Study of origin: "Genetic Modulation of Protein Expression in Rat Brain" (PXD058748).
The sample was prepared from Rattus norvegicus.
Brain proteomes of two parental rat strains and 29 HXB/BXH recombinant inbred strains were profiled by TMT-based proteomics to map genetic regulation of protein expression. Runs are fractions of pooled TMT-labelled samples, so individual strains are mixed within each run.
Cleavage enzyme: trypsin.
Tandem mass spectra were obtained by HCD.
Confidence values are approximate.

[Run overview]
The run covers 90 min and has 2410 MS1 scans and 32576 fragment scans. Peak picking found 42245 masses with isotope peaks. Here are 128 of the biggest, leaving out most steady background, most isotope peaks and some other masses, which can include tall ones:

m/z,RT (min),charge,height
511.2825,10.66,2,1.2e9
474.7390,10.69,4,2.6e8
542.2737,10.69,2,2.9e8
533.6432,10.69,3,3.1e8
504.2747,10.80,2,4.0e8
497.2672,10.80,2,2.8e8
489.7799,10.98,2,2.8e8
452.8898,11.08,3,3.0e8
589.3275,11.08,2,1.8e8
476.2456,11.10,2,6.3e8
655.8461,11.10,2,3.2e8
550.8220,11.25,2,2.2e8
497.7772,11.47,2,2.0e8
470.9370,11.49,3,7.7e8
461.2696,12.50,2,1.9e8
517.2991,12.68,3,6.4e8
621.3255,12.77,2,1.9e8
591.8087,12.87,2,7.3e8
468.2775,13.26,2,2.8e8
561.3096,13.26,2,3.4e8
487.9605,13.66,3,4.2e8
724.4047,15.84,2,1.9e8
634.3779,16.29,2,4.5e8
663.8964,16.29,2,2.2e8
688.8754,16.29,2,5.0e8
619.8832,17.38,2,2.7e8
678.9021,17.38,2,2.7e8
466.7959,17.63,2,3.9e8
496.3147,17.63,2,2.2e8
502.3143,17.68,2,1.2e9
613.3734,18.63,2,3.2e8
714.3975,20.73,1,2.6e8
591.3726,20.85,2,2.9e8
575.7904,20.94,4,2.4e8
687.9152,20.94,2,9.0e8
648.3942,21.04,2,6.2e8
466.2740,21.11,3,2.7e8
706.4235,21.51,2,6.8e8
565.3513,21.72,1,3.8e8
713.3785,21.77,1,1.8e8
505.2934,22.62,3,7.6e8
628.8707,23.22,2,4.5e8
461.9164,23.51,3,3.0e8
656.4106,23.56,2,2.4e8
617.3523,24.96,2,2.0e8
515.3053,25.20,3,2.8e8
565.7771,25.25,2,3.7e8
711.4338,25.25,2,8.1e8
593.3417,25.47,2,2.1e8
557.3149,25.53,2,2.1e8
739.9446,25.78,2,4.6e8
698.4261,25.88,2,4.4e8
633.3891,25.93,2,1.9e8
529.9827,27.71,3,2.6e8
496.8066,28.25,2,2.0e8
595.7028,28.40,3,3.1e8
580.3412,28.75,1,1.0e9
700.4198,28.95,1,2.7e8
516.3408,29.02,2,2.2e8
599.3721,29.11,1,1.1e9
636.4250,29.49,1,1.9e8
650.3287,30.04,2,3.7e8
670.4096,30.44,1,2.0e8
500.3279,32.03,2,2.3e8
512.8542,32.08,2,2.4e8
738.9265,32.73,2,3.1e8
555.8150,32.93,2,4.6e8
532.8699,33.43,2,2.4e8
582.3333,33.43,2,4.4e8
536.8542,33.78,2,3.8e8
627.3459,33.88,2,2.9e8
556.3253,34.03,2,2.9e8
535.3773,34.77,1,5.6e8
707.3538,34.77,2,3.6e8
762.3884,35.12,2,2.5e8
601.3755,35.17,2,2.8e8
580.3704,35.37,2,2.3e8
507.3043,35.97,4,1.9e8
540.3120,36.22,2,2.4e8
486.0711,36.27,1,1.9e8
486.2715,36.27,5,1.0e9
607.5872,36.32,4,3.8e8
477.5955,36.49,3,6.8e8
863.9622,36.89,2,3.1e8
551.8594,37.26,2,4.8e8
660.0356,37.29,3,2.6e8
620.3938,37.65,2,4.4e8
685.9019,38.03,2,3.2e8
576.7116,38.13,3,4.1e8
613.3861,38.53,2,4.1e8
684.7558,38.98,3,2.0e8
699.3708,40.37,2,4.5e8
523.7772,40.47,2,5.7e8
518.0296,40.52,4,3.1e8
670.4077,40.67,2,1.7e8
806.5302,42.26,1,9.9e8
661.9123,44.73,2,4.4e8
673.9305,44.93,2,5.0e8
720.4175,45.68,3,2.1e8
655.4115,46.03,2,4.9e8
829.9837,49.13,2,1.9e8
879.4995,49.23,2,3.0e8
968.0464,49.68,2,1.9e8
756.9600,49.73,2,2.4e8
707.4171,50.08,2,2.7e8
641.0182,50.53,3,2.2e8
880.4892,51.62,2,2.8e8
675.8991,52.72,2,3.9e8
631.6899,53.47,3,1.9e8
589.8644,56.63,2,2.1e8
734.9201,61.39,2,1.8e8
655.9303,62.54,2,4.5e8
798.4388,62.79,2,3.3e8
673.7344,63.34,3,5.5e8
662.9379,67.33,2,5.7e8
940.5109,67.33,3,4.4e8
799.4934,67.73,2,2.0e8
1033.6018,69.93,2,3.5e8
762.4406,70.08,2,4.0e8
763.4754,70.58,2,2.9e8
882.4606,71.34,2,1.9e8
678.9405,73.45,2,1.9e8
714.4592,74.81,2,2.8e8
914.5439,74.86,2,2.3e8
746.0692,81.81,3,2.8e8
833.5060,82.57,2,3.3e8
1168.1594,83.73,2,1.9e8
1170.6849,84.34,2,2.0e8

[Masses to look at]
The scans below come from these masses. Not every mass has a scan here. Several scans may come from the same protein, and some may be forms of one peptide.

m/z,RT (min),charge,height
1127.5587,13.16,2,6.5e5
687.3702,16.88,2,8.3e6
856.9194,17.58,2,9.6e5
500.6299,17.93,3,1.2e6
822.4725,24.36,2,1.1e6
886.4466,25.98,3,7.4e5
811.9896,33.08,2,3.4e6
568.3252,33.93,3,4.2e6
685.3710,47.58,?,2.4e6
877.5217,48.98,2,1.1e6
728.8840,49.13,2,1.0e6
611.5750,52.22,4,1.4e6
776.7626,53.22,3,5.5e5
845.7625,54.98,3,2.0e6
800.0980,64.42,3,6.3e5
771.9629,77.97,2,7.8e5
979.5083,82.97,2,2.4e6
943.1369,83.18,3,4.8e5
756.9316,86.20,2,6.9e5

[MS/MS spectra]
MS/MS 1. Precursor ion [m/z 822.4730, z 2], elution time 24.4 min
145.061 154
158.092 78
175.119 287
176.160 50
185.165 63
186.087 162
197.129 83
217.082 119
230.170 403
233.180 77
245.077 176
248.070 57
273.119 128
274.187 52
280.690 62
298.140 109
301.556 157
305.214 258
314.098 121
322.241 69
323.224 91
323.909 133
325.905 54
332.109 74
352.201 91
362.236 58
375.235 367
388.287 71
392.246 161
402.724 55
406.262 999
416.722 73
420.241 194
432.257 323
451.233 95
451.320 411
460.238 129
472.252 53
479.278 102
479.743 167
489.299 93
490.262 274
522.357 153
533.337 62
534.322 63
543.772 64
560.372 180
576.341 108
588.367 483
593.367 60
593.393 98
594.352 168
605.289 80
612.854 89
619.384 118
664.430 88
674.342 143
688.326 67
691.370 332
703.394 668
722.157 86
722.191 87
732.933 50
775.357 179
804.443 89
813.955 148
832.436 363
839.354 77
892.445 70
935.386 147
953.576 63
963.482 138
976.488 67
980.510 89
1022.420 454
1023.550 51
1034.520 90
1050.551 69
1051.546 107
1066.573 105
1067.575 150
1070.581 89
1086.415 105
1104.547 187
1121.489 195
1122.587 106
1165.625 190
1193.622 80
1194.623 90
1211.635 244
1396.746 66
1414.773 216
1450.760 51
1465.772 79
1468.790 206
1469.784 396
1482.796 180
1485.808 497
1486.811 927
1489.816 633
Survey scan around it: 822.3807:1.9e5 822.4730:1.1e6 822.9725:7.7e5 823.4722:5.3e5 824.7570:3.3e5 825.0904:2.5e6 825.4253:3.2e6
Candidate sequences:
1) (tmtpro)-DRDFAAAAAK(tmtpro) (confidence 99%)
Annotated peaks: {"451.32": "y1", "691.37": "b3", "305.21": "intact tag", "420.24": "b1", "1165.63": "a9", "392.25": "a1", "522.36": "y2", "813.96": "precursor-NH3++", "674.34": "b3-NH3", "963.48": "b6-NH3", "576.34": "b2", "1051.55": "b7", "1122.59": "b8", "593.39": "y3", "1034.52": "b7-NH3", "1194.62": "b9 iso1", "980.51": "b6", "612.85": "y9++", "664.43": "y4", "1193.62": "b9", "892.45": "b5-NH3", "953.58": "y7", "1023.55": "a7"}

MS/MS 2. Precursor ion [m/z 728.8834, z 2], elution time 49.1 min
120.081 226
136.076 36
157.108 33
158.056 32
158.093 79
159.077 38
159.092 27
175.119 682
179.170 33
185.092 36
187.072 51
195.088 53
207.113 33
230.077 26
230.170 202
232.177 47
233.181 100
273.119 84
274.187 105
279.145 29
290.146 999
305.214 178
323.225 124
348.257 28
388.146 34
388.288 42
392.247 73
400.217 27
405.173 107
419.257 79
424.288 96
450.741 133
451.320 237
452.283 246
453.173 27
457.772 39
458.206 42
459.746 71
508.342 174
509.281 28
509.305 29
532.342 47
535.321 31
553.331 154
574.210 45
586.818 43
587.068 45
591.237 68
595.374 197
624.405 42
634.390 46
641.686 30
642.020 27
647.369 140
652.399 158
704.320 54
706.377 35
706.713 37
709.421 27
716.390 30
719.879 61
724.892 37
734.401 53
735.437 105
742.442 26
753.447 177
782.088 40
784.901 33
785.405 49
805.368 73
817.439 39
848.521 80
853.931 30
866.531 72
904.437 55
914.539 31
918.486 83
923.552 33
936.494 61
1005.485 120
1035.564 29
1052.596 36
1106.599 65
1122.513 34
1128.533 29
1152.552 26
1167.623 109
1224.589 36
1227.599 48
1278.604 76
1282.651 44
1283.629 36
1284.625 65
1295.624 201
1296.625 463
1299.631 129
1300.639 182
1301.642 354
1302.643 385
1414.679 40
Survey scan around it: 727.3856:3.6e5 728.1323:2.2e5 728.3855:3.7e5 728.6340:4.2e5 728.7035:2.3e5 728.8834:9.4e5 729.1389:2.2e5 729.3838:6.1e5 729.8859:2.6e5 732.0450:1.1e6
Candidate sequences:
1) (tmtpro)-FTVTIGEDDR (confidence 99%)
Annotated peaks: {"290.15": "y2", "175.12": "y1", "452.28": "b1", "120.08": "imm. F", "305.21": "intact tag", "753.45": "b4", "652.40": "b3", "553.33": "b2", "1005.49": "y9", "1167.62": "b8", "405.17": "y3", "735.44": "b4-H2O", "424.29": "a1", "273.12": "y2-NH3", "848.52": "b5-H2O", "158.09": "y1-NH3", "805.37": "y7", "866.53": "b5", "591.24": "y5", "719.88": "precursor-H2O++", "904.44": "y8", "704.32": "y6", "187.07": "internal GE", "634.39": "b3-H2O", "574.21": "y5-NH3", "1282.65": "b9", "624.41": "a3", "159.08": "internal GE-CO", "1052.60": "b7", "388.15": "y3-NH3", "157.11": "y1-H2O", "923.55": "b6", "535.32": "b2-H2O"}

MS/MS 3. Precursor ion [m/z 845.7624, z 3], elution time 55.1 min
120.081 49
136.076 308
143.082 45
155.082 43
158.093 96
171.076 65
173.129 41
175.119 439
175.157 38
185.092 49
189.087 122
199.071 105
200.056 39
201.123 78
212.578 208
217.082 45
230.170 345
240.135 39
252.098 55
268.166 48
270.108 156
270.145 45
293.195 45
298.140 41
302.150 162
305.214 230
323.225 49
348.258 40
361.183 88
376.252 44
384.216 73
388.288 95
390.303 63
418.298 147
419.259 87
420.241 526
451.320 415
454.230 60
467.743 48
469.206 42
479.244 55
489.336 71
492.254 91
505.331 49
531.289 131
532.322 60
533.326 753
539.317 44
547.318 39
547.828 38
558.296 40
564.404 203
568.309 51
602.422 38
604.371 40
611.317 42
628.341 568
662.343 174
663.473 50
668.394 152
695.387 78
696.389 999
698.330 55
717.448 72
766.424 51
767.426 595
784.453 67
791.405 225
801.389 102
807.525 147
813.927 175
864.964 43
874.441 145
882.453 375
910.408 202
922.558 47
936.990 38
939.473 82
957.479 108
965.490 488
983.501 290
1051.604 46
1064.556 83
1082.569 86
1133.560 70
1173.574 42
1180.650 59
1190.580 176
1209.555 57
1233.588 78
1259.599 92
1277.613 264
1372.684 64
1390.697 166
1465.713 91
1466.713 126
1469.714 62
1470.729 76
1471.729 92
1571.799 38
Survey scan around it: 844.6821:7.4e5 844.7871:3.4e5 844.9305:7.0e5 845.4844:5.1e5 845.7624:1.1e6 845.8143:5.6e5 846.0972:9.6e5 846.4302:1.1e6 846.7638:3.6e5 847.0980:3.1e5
Candidate sequences:
1) (tmtpro)-DLYANTVLSGGTTM(ox)YPGIADR (confidence 90%)
Annotated peaks: {"696.39": "b3", "533.33": "b2", "767.43": "b4", "628.34": "y6", "420.24": "b1", "965.49": "b6-NH3", "175.12": "y1", "136.08": "imm. Y", "1277.61": "y13-CH4SO", "305.21": "intact tag", "791.41": "y7", "1190.58": "y12-CH4SO", "1390.70": "y14-CH4SO", "668.39": "a3", "874.44": "y8-CH4SO", "531.29": "y5", "158.09": "y1-NH3", "361.18": "y3", "1064.56": "b7-NH3", "201.12": "internal TV", "1133.56": "y11-CH4SO", "454.23": "internal PGIAD", "505.33": "a2", "268.17": "internal PGI", "155.08": "internal PG", "611.32": "y6-NH3", "173.13": "internal TV-CO"}

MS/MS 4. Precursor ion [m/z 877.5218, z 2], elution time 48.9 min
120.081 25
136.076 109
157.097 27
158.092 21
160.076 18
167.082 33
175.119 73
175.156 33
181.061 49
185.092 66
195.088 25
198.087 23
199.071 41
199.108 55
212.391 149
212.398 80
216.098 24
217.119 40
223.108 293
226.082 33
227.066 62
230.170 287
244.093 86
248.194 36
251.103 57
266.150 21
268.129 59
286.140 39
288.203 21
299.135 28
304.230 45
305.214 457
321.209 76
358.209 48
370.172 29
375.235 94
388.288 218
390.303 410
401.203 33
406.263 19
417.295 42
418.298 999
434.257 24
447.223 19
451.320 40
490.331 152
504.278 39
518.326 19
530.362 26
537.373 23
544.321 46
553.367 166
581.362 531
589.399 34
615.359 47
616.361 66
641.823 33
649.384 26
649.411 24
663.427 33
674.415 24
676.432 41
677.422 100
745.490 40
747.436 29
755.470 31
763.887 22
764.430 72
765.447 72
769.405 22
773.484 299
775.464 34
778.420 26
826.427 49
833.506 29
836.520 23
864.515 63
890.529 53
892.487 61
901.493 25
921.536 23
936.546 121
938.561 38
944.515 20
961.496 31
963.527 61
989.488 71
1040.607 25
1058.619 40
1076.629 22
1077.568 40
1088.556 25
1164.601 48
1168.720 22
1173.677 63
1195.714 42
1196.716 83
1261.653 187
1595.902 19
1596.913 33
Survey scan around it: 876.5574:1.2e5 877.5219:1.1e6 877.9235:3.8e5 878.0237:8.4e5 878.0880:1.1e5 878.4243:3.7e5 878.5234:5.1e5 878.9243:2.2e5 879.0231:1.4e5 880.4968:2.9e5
Candidate sequences:
1) (tmtpro)-LYPSVGK(tmtpro)PSTP (confidence 99%)
Annotated peaks: {"418.30": "b1", "581.36": "b2", "305.21": "intact tag", "390.30": "a1", "773.48": "internal PSVGK(tmtpro)", "553.37": "a2", "136.08": "imm. Y", "677.42": "b7++", "765.45": "b4", "1173.68": "y9", "864.52": "b5", "199.11": "y2-H2O", "890.53": "y6", "676.43": "internal SVGK(tmtpro)", "1058.62": "y8-H2O", "217.12": "y2", "286.14": "y3-H2O", "589.40": "internal VGK(tmtpro)", "401.20": "y4", "833.51": "y5", "747.44": "b4-H2O", "674.42": "internal GK(tmtpro)PS", "921.54": "b6", "836.52": "a5", "1076.63": "y8", "447.22": "internal YPSV"}

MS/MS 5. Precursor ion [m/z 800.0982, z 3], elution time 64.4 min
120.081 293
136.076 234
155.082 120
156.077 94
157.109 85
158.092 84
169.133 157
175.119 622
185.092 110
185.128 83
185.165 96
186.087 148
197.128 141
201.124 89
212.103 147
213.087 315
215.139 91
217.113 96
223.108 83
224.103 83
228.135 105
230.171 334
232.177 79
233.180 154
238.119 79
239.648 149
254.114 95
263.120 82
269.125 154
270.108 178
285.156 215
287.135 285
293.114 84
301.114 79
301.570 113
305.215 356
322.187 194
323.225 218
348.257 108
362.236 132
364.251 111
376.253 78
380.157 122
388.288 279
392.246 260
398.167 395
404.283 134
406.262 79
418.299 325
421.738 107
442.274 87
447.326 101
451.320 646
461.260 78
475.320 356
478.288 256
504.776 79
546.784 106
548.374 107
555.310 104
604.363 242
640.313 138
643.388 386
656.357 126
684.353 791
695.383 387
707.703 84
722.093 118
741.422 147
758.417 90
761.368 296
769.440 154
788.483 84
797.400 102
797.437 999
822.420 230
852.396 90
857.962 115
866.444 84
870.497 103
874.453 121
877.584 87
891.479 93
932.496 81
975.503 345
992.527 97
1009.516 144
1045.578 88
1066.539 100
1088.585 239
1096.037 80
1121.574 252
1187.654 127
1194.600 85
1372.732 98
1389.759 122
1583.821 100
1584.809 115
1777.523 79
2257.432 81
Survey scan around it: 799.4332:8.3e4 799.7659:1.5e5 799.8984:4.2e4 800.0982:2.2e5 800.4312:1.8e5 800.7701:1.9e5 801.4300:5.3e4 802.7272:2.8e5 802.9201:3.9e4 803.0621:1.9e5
Candidate sequences:
1) (tmtpro)-SYELPDGQVITIGNERFR (confidence 99%)
Annotated peaks: {"797.44": "b4", "684.35": "b3", "175.12": "y1", "398.17": "internal PDGQ", "695.38": "y12++", "305.22": "intact tag", "975.50": "y8-NH3", "761.37": "y6-NH3", "120.08": "imm. F", "392.25": "b1", "478.29": "y3", "1088.59": "y9-NH3", "136.08": "imm. Y", "285.16": "internal GQV", "322.19": "y2", "270.11": "internal PDG", "769.44": "a4", "239.65": "y3++", "1009.52": "b6", "1187.65": "y10-NH3", "656.36": "a3", "1389.76": "y12", "874.45": "y7-NH3", "1584.81": "y14-NH3", "857.96": "y15++", "364.25": "a1", "555.31": "b2", "1066.54": "b7", "1583.82": "y14-H2O", "1372.73": "y12-NH3", "992.53": "y8", "891.48": "y7", "1194.60": "b8", "157.11": "y1-H2O", "158.09": "y1-NH3", "301.11": "internal DGQ", "461.26": "y3-NH3"}

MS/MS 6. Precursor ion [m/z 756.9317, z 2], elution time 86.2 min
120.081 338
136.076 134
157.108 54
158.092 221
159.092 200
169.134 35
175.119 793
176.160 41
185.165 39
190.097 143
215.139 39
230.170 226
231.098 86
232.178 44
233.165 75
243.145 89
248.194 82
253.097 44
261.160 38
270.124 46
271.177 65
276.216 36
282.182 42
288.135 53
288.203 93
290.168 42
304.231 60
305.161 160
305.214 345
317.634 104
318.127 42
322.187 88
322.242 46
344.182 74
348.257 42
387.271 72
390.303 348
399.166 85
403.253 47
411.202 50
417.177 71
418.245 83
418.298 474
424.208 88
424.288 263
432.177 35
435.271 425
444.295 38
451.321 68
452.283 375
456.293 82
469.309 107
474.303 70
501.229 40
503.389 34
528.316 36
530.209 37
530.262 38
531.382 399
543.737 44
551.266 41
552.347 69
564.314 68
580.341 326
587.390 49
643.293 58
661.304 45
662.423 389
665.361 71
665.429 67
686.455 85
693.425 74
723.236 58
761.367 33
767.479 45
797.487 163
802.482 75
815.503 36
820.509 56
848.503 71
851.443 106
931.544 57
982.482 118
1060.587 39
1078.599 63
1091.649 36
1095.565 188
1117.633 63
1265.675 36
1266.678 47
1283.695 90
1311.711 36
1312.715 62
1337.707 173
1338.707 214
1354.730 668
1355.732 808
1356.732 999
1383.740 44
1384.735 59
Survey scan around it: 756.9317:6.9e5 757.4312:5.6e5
Candidate sequences:
1) (tmtpro)-ILMWTELFR (confidence 99%)
Annotated peaks: {"175.12": "y1", "418.30": "b1", "435.27": "y3", "531.38": "b2", "662.42": "b3", "390.30": "a1", "305.21": "intact tag", "120.08": "imm. F", "158.09": "y1-NH3", "159.09": "imm. W", "1095.57": "y8", "305.16": "y2-NH3", "982.48": "y7", "851.44": "y6", "322.19": "y2", "399.17": "internal WTE-H2O", "418.25": "y3-NH3", "344.18": "internal TEL", "417.18": "internal WTE", "848.50": "b4", "665.36": "y5", "564.31": "y4", "1078.60": "b6", "931.54": "b5-H2O", "820.51": "a4", "157.11": "y1-H2O", "1060.59": "b6-H2O", "530.26": "internal WTEL", "503.39": "a2"}

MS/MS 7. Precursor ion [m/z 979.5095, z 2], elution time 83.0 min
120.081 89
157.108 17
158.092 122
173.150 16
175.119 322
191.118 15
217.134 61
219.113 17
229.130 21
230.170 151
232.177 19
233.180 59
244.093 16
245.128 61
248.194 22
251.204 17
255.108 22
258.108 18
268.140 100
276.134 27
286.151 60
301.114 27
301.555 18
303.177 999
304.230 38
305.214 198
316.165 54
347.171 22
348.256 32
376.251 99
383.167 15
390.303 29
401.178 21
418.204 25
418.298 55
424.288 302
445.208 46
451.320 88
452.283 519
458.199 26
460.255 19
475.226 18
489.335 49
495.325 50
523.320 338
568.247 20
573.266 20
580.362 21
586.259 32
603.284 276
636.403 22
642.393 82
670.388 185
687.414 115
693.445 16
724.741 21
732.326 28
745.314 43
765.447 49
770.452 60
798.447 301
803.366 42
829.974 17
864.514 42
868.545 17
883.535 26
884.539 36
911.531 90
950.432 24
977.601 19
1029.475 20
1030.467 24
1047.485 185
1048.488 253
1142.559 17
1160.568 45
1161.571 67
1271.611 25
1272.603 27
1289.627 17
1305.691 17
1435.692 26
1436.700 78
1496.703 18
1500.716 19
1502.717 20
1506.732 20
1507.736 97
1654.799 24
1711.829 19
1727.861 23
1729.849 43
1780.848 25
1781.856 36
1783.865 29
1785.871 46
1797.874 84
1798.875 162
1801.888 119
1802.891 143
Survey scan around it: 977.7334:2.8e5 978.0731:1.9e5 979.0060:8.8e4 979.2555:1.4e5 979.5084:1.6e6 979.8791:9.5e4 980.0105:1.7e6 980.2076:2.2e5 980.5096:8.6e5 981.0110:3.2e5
Candidate sequences:
1) (tmtpro)-FAFQLPFAEGAGDGAR (confidence 99%)
Annotated peaks: {"303.18": "y3", "452.28": "b1", "523.32": "b2", "175.12": "y1", "424.29": "a1", "798.45": "b4", "603.28": "y7", "305.21": "intact tag", "670.39": "b3", "1047.49": "y11", "158.09": "y1-NH3", "911.53": "b5", "120.08": "imm. F", "642.39": "a3", "217.13": "internal PF-CO", "245.13": "internal PF", "286.15": "y3-NH3", "770.45": "a4", "316.17": "internal PFA", "495.33": "a2", "445.21": "internal PFAE", "1160.57": "y12", "803.37": "y9", "586.26": "y7-NH3", "732.33": "y8", "301.11": "internal GAGD", "276.13": "internal FQ", "883.54": "a5", "458.20": "y5-NH3", "1435.69": "y14", "418.20": "y4", "1271.61": "y13-NH3", "1030.47": "y11-NH3", "950.43": "y10", "347.17": "internal AFQ", "401.18": "y4-NH3", "229.13": "y2-NH3", "1506.73": "y15", "573.27": "internal PFAEGA", "1029.48": "y11-H2O", "460.26": "internal AFQL", "258.11": "internal AEG", "475.23": "y5", "219.11": "internal AF", "157.11": "y1-H2O", "1142.56": "y12-H2O", "244.09": "internal AGD", "191.12": "internal AF-CO"}

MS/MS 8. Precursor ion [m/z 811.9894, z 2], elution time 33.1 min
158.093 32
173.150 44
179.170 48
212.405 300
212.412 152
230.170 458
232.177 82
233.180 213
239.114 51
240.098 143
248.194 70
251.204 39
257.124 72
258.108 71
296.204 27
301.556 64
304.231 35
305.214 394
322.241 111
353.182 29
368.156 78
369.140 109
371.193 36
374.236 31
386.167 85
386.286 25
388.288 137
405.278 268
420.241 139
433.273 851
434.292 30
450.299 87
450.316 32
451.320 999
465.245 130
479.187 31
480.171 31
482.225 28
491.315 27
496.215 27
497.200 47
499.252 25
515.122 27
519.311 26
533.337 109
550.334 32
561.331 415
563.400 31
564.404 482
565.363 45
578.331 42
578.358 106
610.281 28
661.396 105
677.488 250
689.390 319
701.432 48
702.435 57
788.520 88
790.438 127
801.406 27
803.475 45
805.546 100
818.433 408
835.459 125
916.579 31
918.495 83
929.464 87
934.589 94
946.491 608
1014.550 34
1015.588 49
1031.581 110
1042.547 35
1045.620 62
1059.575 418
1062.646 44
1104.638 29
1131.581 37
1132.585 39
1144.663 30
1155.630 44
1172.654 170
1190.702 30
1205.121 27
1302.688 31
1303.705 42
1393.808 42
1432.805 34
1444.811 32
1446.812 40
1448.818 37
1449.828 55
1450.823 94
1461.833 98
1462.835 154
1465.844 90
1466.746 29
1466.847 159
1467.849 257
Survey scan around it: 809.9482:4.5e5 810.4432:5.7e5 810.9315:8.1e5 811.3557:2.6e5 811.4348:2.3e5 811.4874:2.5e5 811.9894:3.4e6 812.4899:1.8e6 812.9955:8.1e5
Candidate sequences:
1) (tmtpro)-QQQEQLLK(tmtpro) (confidence 99%)
Annotated peaks: {"451.32": "y1", "433.27": "b1", "946.49": "b5", "564.40": "y2", "1059.58": "b6", "561.33": "b2", "818.43": "b4", "305.21": "intact tag", "689.39": "b3", "405.28": "a1", "677.49": "y3", "1172.65": "b7", "240.10": "internal QE-H2O", "790.44": "a4", "1031.58": "a6", "533.34": "a2", "661.40": "a3", "805.55": "y4", "934.59": "y5", "788.52": "y4-NH3", "929.46": "b5-NH3", "386.17": "internal QQE", "918.50": "a5", "368.16": "internal QQE-H2O", "257.12": "internal QQ", "258.11": "internal QE", "1045.62": "y6-NH3", "803.48": "precursor-NH3++", "1062.65": "y6", "1155.63": "b7-NH3", "371.19": "internal EQL", "1042.55": "b6-NH3", "916.58": "y5-H2O", "1190.70": "y7", "1144.66": "a7", "434.29": "y1-NH3", "353.18": "internal EQL-H2O", "801.41": "b4-NH3", "499.25": "internal QEQL"}

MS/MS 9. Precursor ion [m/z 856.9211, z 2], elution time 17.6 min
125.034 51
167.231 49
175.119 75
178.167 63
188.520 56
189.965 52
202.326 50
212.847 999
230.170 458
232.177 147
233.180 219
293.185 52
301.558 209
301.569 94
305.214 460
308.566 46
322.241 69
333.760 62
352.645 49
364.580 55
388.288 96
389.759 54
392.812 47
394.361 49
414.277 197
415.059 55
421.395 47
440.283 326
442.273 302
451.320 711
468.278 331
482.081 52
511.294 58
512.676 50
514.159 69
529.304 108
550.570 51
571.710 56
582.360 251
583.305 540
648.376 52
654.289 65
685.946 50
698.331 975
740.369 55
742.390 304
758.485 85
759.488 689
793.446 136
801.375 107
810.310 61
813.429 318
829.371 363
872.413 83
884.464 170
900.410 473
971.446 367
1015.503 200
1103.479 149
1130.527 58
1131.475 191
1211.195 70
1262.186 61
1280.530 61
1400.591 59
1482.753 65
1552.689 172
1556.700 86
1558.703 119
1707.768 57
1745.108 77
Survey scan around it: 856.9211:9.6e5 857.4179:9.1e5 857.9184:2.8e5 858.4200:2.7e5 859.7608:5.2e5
Candidate sequences:
1) (tmtpro)-YDDMAAC(cam)MK(tmtpro) (confidence 99%)
Annotated peaks: {"698.33": "b3", "451.32": "y1", "583.31": "b2", "900.41": "b5", "305.21": "intact tag", "971.45": "b6", "829.37": "b4", "468.28": "b1", "440.28": "a1", "813.43": "y4", "742.39": "y3", "582.36": "y2", "1015.50": "y6", "1131.48": "b7", "884.46": "y5", "1103.48": "a7", "801.38": "a4", "872.41": "a5", "1130.53": "y7"}

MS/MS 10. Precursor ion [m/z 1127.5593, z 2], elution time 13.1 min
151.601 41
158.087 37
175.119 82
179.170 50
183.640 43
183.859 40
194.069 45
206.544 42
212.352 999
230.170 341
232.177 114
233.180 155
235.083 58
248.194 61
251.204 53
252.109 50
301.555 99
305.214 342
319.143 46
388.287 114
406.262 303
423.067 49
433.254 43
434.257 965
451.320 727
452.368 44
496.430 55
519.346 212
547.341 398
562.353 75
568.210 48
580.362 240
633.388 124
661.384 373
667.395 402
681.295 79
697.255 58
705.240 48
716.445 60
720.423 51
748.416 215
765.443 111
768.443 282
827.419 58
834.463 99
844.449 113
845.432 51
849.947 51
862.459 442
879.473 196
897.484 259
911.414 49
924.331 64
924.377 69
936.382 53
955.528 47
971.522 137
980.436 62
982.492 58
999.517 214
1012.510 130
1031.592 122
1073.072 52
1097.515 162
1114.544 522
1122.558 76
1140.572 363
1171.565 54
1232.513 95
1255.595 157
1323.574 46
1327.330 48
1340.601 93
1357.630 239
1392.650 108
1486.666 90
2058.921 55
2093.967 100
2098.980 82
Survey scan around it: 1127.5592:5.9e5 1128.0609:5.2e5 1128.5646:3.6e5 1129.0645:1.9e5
Candidate sequences:
1) (tmtpro)-ELNSNHDGADETSEK(tmtpro) (confidence 99%)
Annotated peaks: {"434.26": "b1", "451.32": "y1", "1114.54": "b7", "862.46": "b5", "667.40": "y3", "547.34": "b2", "661.38": "b3", "1140.57": "y8", "305.21": "intact tag", "406.26": "a1", "768.44": "y4", "897.48": "y5", "580.36": "y2", "1357.63": "b10", "748.42": "b4", "999.52": "b6", "519.35": "a2", "879.47": "y5-H2O", "1097.52": "b7-NH3", "1255.60": "y9", "971.52": "a6", "1012.51": "y6", "633.39": "a3", "844.45": "b5-H2O", "1392.65": "y10", "834.46": "a5", "1340.60": "b10-NH3", "1486.67": "b11", "1122.56": "y8-H2O", "562.35": "y2-H2O", "982.49": "b6-NH3", "1171.57": "b8", "720.42": "a4", "845.43": "b5-NH3", "252.11": "internal NH"}

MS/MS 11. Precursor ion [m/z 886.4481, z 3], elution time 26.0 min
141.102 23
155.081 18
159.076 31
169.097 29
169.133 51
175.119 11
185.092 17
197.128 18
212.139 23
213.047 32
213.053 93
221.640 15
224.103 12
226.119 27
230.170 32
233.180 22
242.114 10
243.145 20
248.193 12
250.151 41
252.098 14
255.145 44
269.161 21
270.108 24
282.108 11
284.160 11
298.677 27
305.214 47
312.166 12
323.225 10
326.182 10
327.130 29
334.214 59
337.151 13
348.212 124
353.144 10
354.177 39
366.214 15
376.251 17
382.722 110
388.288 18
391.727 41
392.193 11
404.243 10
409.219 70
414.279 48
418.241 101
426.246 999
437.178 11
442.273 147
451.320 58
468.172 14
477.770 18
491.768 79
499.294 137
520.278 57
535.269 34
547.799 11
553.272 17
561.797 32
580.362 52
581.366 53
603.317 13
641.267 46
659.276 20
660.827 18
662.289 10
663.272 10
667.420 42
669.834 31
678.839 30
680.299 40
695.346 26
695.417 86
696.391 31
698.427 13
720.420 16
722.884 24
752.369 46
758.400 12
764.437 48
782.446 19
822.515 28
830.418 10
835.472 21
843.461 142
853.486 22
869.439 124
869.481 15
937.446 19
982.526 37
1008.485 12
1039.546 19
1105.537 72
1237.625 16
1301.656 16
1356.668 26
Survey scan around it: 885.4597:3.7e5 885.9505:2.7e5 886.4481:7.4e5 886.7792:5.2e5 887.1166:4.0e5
Candidate sequences:
1) (tmtpro)-HGPVSAEGTTDPVPAGQGPGDPGPR (confidence 99%)
Annotated peaks: {"426.25": "y4", "442.27": "b1", "499.29": "b2", "348.21": "b4++", "382.72": "b5-H2O++", "418.24": "b6-H2O++", "695.42": "b4", "491.77": "b7++", "1105.54": "y12", "409.22": "y4-NH3", "520.28": "b8++", "169.13": "internal PV-CO", "764.44": "b5-H2O", "414.28": "a1", "305.21": "intact tag", "752.37": "y8", "255.15": "y2-NH3", "667.42": "a4", "391.73": "b5++", "250.15": "b2++", "354.18": "internal PAGQ", "982.53": "b7", "561.80": "b9-H2O++", "669.83": "b11-H2O++", "159.08": "internal SA", "678.84": "b11++", "327.13": "internal GPGD", "169.10": "internal PA", "226.12": "internal PAG", "298.68": "b3++", "1356.67": "b11", "695.35": "y7", "270.11": "internal PGD", "141.10": "internal PA-CO", "853.49": "b6", "835.47": "b6-H2O", "1039.55": "b8", "782.45": "b5", "937.45": "y10", "155.08": "internal GP", "197.13": "internal PV", "553.27": "y12++", "1301.66": "y14", "221.64": "b1++", "1008.49": "y11", "312.17": "y3-NH3", "284.16": "internal PVS", "175.12": "y1"}

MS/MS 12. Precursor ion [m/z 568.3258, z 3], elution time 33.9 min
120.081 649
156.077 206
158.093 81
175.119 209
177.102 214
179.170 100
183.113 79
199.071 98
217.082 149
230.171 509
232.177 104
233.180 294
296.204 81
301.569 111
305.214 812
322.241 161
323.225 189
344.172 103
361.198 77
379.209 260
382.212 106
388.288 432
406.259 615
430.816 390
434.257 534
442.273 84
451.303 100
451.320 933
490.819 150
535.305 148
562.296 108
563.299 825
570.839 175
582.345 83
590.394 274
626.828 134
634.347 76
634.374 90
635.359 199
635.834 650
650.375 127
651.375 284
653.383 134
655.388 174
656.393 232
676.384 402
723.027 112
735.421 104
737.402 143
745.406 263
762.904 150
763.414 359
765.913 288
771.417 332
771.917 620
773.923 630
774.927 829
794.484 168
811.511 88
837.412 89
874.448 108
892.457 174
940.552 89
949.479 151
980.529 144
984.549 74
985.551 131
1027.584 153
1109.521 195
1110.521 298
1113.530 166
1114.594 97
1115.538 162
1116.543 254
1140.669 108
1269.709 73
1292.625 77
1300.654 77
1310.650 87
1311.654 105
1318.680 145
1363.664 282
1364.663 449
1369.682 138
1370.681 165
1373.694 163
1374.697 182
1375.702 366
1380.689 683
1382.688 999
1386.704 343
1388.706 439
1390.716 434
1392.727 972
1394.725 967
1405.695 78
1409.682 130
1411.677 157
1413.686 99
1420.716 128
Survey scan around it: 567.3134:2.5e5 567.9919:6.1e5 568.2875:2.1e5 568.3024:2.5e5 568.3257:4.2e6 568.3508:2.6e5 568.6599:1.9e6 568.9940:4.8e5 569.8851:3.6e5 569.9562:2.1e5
Candidate sequences:
1) (tmtpro)-EELSEGFRK(tmtpro) (confidence 99%)
Annotated peaks: {"451.32": "y1", "563.30": "b2", "305.21": "intact tag", "120.08": "imm. F", "406.26": "y4++", "434.26": "b1", "676.38": "b3", "763.41": "b4", "590.39": "y2-NH3", "745.41": "b4-H2O", "635.36": "y8++", "570.84": "y7++", "892.46": "b5", "794.48": "y4-NH3", "1027.58": "y6", "949.48": "b6", "535.31": "a2", "626.83": "b8++", "1140.67": "y7", "874.45": "b5-H2O", "735.42": "a4", "940.55": "y5", "811.51": "y4", "361.20": "internal GFR", "1269.71": "y8"}

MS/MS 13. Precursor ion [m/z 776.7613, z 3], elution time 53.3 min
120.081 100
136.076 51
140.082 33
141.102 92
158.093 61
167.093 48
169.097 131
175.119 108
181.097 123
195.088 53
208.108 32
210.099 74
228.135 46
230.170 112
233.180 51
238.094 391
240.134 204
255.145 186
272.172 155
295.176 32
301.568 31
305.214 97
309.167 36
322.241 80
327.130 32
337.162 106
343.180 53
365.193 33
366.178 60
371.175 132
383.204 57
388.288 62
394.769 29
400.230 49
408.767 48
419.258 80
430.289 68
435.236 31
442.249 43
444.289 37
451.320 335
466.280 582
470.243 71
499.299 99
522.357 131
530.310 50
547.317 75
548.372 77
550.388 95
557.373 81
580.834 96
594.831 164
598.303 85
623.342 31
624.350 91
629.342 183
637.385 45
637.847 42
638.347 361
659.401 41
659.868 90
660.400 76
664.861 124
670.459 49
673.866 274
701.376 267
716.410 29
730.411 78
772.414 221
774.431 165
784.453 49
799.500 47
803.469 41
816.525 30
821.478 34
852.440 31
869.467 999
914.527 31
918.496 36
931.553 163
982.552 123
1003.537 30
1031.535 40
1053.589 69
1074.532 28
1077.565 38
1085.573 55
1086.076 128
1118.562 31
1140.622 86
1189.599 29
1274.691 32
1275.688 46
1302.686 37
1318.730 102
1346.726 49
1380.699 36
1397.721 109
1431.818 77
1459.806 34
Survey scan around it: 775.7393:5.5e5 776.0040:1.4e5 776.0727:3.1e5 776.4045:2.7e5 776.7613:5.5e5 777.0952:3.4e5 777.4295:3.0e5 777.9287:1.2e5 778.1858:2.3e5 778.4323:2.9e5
Candidate sequences:
1) (tmtpro)-RILEDQESALPAAMVQPR (confidence 99%)
Annotated peaks: {"869.47": "y8", "466.28": "b5++", "638.35": "b8++", "673.87": "b9++", "701.38": "y6", "772.41": "y7", "240.13": "internal PAA", "255.15": "y2-NH3", "629.34": "b8-H2O++", "594.83": "b7++", "931.55": "b5", "272.17": "y2", "371.18": "internal PAAM", "169.10": "internal PA", "664.86": "b9-H2O++", "982.55": "y9", "1397.72": "y13", "175.12": "y1", "1318.73": "a9", "499.30": "y4", "305.21": "intact tag", "141.10": "internal PA-CO", "1140.62": "y11", "598.30": "internal PAAMVQ", "557.37": "b2-NH3", "730.41": "b10++", "1431.82": "a10", "470.24": "internal PAAMV", "1053.59": "y10", "158.09": "y1-NH3", "383.20": "y3-NH3", "530.31": "b6++", "400.23": "y3", "1346.73": "b9", "670.46": "b3-NH3", "408.77": "b4++", "799.50": "b4-NH3", "1275.69": "b8", "228.14": "internal VQ", "1380.70": "y13-NH3", "1459.81": "b10", "914.53": "b5-NH3", "852.44": "y8-NH3", "435.24": "y8++", "816.53": "b4"}

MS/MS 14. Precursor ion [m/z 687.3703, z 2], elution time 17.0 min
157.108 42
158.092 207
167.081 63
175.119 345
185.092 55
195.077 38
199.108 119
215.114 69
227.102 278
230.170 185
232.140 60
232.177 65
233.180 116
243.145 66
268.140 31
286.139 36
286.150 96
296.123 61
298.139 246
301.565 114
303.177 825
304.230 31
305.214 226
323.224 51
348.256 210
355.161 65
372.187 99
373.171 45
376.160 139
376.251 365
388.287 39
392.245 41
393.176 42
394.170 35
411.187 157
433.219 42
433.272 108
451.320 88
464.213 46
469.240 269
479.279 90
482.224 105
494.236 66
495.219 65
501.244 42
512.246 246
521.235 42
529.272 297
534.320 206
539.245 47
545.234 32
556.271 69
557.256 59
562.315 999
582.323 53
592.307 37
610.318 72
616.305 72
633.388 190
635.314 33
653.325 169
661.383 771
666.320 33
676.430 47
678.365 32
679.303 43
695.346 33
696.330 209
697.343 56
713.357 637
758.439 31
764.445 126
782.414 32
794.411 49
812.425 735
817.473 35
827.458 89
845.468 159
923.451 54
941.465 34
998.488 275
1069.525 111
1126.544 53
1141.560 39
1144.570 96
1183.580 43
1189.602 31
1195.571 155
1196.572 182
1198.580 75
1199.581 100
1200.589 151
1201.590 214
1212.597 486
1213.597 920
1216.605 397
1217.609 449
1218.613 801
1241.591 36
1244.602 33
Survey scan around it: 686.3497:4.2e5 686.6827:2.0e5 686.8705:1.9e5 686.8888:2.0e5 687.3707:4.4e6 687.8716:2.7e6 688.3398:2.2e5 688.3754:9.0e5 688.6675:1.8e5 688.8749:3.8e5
Candidate sequences:
1) (tmtpro)-AGEVPSPEAGR (confidence 99%)
Annotated peaks: {"562.32": "b3", "303.18": "y3", "661.38": "b4", "812.43": "y8", "713.36": "y7", "376.25": "b1", "175.12": "y1", "529.27": "y5", "227.10": "internal PE", "998.49": "y10", "512.25": "y5-NH3", "298.14": "internal PEA", "305.21": "intact tag", "348.26": "a1", "696.33": "y7-NH3", "158.09": "y1-NH3", "534.32": "a3", "633.39": "a4", "845.47": "b6", "411.19": "internal PSPE", "199.11": "internal PE-CO", "433.27": "b2", "482.22": "internal PSPEA", "286.15": "y3-NH3", "827.46": "b6-H2O", "616.31": "y6", "215.11": "y2-NH3", "355.16": "internal PEAG", "167.08": "internal PS-H2O", "232.14": "y2", "185.09": "internal PS", "923.45": "y9-H2O", "794.41": "y8-H2O", "539.25": "internal PSPEAG", "157.11": "y1-H2O", "286.14": "internal GEV", "817.47": "a6", "941.47": "y9", "695.35": "y7-H2O", "678.37": "precursor-H2O++", "758.44": "b5"}

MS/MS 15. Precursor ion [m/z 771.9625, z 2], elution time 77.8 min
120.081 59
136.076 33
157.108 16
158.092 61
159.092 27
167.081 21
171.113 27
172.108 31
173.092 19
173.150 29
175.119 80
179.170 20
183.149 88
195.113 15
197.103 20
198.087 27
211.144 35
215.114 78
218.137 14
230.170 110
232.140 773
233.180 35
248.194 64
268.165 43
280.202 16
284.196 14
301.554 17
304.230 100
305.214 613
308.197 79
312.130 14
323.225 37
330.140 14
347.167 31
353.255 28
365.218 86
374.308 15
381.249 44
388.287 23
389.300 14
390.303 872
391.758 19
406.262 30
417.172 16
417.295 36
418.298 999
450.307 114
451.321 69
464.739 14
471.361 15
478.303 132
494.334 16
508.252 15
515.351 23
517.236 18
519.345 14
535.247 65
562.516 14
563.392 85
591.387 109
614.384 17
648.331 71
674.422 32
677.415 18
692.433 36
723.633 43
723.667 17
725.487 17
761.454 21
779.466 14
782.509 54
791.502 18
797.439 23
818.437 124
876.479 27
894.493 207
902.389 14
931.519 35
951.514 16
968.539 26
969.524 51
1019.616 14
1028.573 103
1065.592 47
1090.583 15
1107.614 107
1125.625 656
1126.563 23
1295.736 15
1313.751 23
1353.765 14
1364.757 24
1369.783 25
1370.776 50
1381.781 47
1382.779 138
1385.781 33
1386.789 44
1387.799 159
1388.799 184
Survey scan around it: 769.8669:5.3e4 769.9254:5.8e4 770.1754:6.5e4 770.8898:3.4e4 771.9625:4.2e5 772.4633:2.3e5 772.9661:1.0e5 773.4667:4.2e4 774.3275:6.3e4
Candidate sequences:
1) (tmtpro)-LPPIGLLTSDGR (confidence 99%)
Annotated peaks: {"418.30": "b1", "390.30": "a1", "232.14": "y2", "1125.63": "y11", "305.21": "intact tag", "478.30": "internal PPIGL", "818.44": "y8", "591.39": "internal PPIGLL", "1107.61": "y11-H2O", "1028.57": "y10", "183.15": "internal PI-CO", "365.22": "internal PPIG", "175.12": "y1", "308.20": "internal PPI", "215.11": "y2-NH3", "648.33": "y6", "535.25": "y5", "158.09": "y1-NH3", "782.51": "b5", "381.25": "internal PIGL", "268.17": "internal PIG", "211.14": "internal PI", "931.52": "y9", "347.17": "y3", "171.11": "internal IG", "515.35": "b2", "517.24": "y5-H2O", "725.49": "b4", "417.17": "y4-NH3", "494.33": "internal PIGLL", "157.11": "y1-H2O", "195.11": "internal PP", "330.14": "y3-NH3", "284.20": "internal IGL"}

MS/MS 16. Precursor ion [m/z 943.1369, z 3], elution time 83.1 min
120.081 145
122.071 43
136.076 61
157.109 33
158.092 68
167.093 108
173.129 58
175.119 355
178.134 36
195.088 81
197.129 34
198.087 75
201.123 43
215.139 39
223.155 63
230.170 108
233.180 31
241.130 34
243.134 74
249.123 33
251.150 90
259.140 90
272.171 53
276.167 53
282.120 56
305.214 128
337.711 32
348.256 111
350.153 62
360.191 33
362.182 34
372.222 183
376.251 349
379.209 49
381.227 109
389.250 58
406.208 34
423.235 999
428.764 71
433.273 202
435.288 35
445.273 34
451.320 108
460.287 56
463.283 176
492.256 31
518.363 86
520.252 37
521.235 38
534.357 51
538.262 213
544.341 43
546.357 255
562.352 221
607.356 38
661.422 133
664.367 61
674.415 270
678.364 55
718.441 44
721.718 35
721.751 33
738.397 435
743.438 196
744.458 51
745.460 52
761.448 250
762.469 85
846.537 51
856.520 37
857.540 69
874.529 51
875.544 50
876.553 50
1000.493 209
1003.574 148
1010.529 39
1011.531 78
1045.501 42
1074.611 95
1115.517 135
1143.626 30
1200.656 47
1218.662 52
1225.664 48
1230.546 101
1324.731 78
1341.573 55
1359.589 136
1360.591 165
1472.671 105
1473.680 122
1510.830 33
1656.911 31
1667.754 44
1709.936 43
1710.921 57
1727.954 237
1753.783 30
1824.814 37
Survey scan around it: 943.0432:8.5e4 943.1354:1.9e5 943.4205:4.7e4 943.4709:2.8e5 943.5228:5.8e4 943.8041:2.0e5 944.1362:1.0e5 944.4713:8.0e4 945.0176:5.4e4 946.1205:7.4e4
Candidate sequences:
1) (tmtpro)-AGLQSLEASGHLEDDFDMFALTR (confidence 99%)
Annotated peaks: {"738.40": "y6", "175.12": "y1", "376.25": "b1", "674.42": "b4", "546.36": "b3", "761.45": "b5", "1000.49": "y8", "433.27": "b2", "743.44": "b5-H2O", "372.22": "y3-NH3", "1360.59": "y11 iso1", "1003.57": "b7", "120.08": "imm. F", "1359.59": "y11", "1115.52": "y9", "305.21": "intact tag", "1473.68": "y12 iso1", "348.26": "a1", "167.09": "internal GH-CO", "1472.67": "y12", "1230.55": "y10", "1074.61": "b8", "259.14": "y2-NH3", "251.15": "internal HL", "518.36": "a3", "195.09": "internal GH", "243.13": "internal LE", "158.09": "y1-NH3", "223.16": "internal HL-CO", "350.15": "internal MFA", "389.25": "y3", "173.13": "internal SL-CO", "282.12": "internal SGH", "460.29": "y4", "1341.57": "y11-H2O", "678.36": "b11++", "276.17": "y2", "1218.66": "b10", "874.53": "b6", "846.54": "a6", "1200.66": "b10-H2O", "201.12": "internal SL", "1045.50": "b17++", "215.14": "internal LT", "607.36": "y5", "1824.81": "y16", "856.52": "b6-H2O", "197.13": "internal LT-H2O", "157.11": "y1-H2O", "1753.78": "y15", "1143.63": "b9-H2O"}

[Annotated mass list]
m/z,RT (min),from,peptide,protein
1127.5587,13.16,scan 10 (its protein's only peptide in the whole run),(tmtpro)-ELNSNHDGADETSEK(tmtpro),Fuctinin-3 (P80349) (or a close relative) (rests on one peptide)
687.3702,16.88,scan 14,(tmtpro)-AGEVPSPEAGR,Mtfp1
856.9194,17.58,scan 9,(tmtpro)-YDDMAAC(cam)MK(tmtpro),Ywhaz
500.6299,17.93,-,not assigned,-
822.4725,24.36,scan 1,(tmtpro)-DRDFAAAAAK(tmtpro),Epb41l3
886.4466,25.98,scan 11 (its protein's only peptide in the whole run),(tmtpro)-HGPVSAEGTTDPVPAGQGPGDPGPR,Tnxb (rests on one peptide)
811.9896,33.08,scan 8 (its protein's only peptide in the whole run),(tmtpro)-QQQEQLLK(tmtpro),Prrc2a (rests on one peptide)
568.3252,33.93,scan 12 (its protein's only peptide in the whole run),(tmtpro)-EELSEGFRK(tmtpro),Tmem38a (rests on one peptide)
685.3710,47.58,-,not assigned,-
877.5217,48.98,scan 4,(tmtpro)-LYPSVGK(tmtpro)PSTP,Mtfp1
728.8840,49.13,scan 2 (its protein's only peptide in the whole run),(tmtpro)-FTVTIGEDDR,Zc3h18 (rests on one peptide)
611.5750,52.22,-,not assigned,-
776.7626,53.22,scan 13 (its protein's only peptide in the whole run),(tmtpro)-RILEDQESALPAAMVQPR,Pgls (rests on one peptide)
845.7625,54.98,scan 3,(tmtpro)-DLYANTVLSGGTTM(ox)YPGIADR,Actg1 (or a close relative)
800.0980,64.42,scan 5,(tmtpro)-SYELPDGQVITIGNERFR,Actg1 (or a close relative)
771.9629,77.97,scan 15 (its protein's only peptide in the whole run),(tmtpro)-LPPIGLLTSDGR,Chat (rests on one peptide)
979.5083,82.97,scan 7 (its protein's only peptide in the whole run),(tmtpro)-FAFQLPFAEGAGDGAR,Ppp1r3f (rests on one peptide)
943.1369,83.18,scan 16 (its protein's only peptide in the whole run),(tmtpro)-AGLQSLEASGHLEDDFDMFALTR,Tom1 (rests on one peptide)
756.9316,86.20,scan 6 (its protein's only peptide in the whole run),(tmtpro)-ILMWTELFR,Ndufs8 (rests on one peptide)

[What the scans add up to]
- Scans 3 and 5: 2 peptides of Actin, cytoplasmic 2 (Actg1, P63259). These scans cover residues 239-256 and 292-312 of its 375 residues. Each could also come from a close relative.
- Scans 4 and 14: 2 peptides of Mitochondrial fission process protein 1 (Mtfp1, A0ABK0M5K9). These scans cover residues 73-83 and 166-176 of its 176 residues.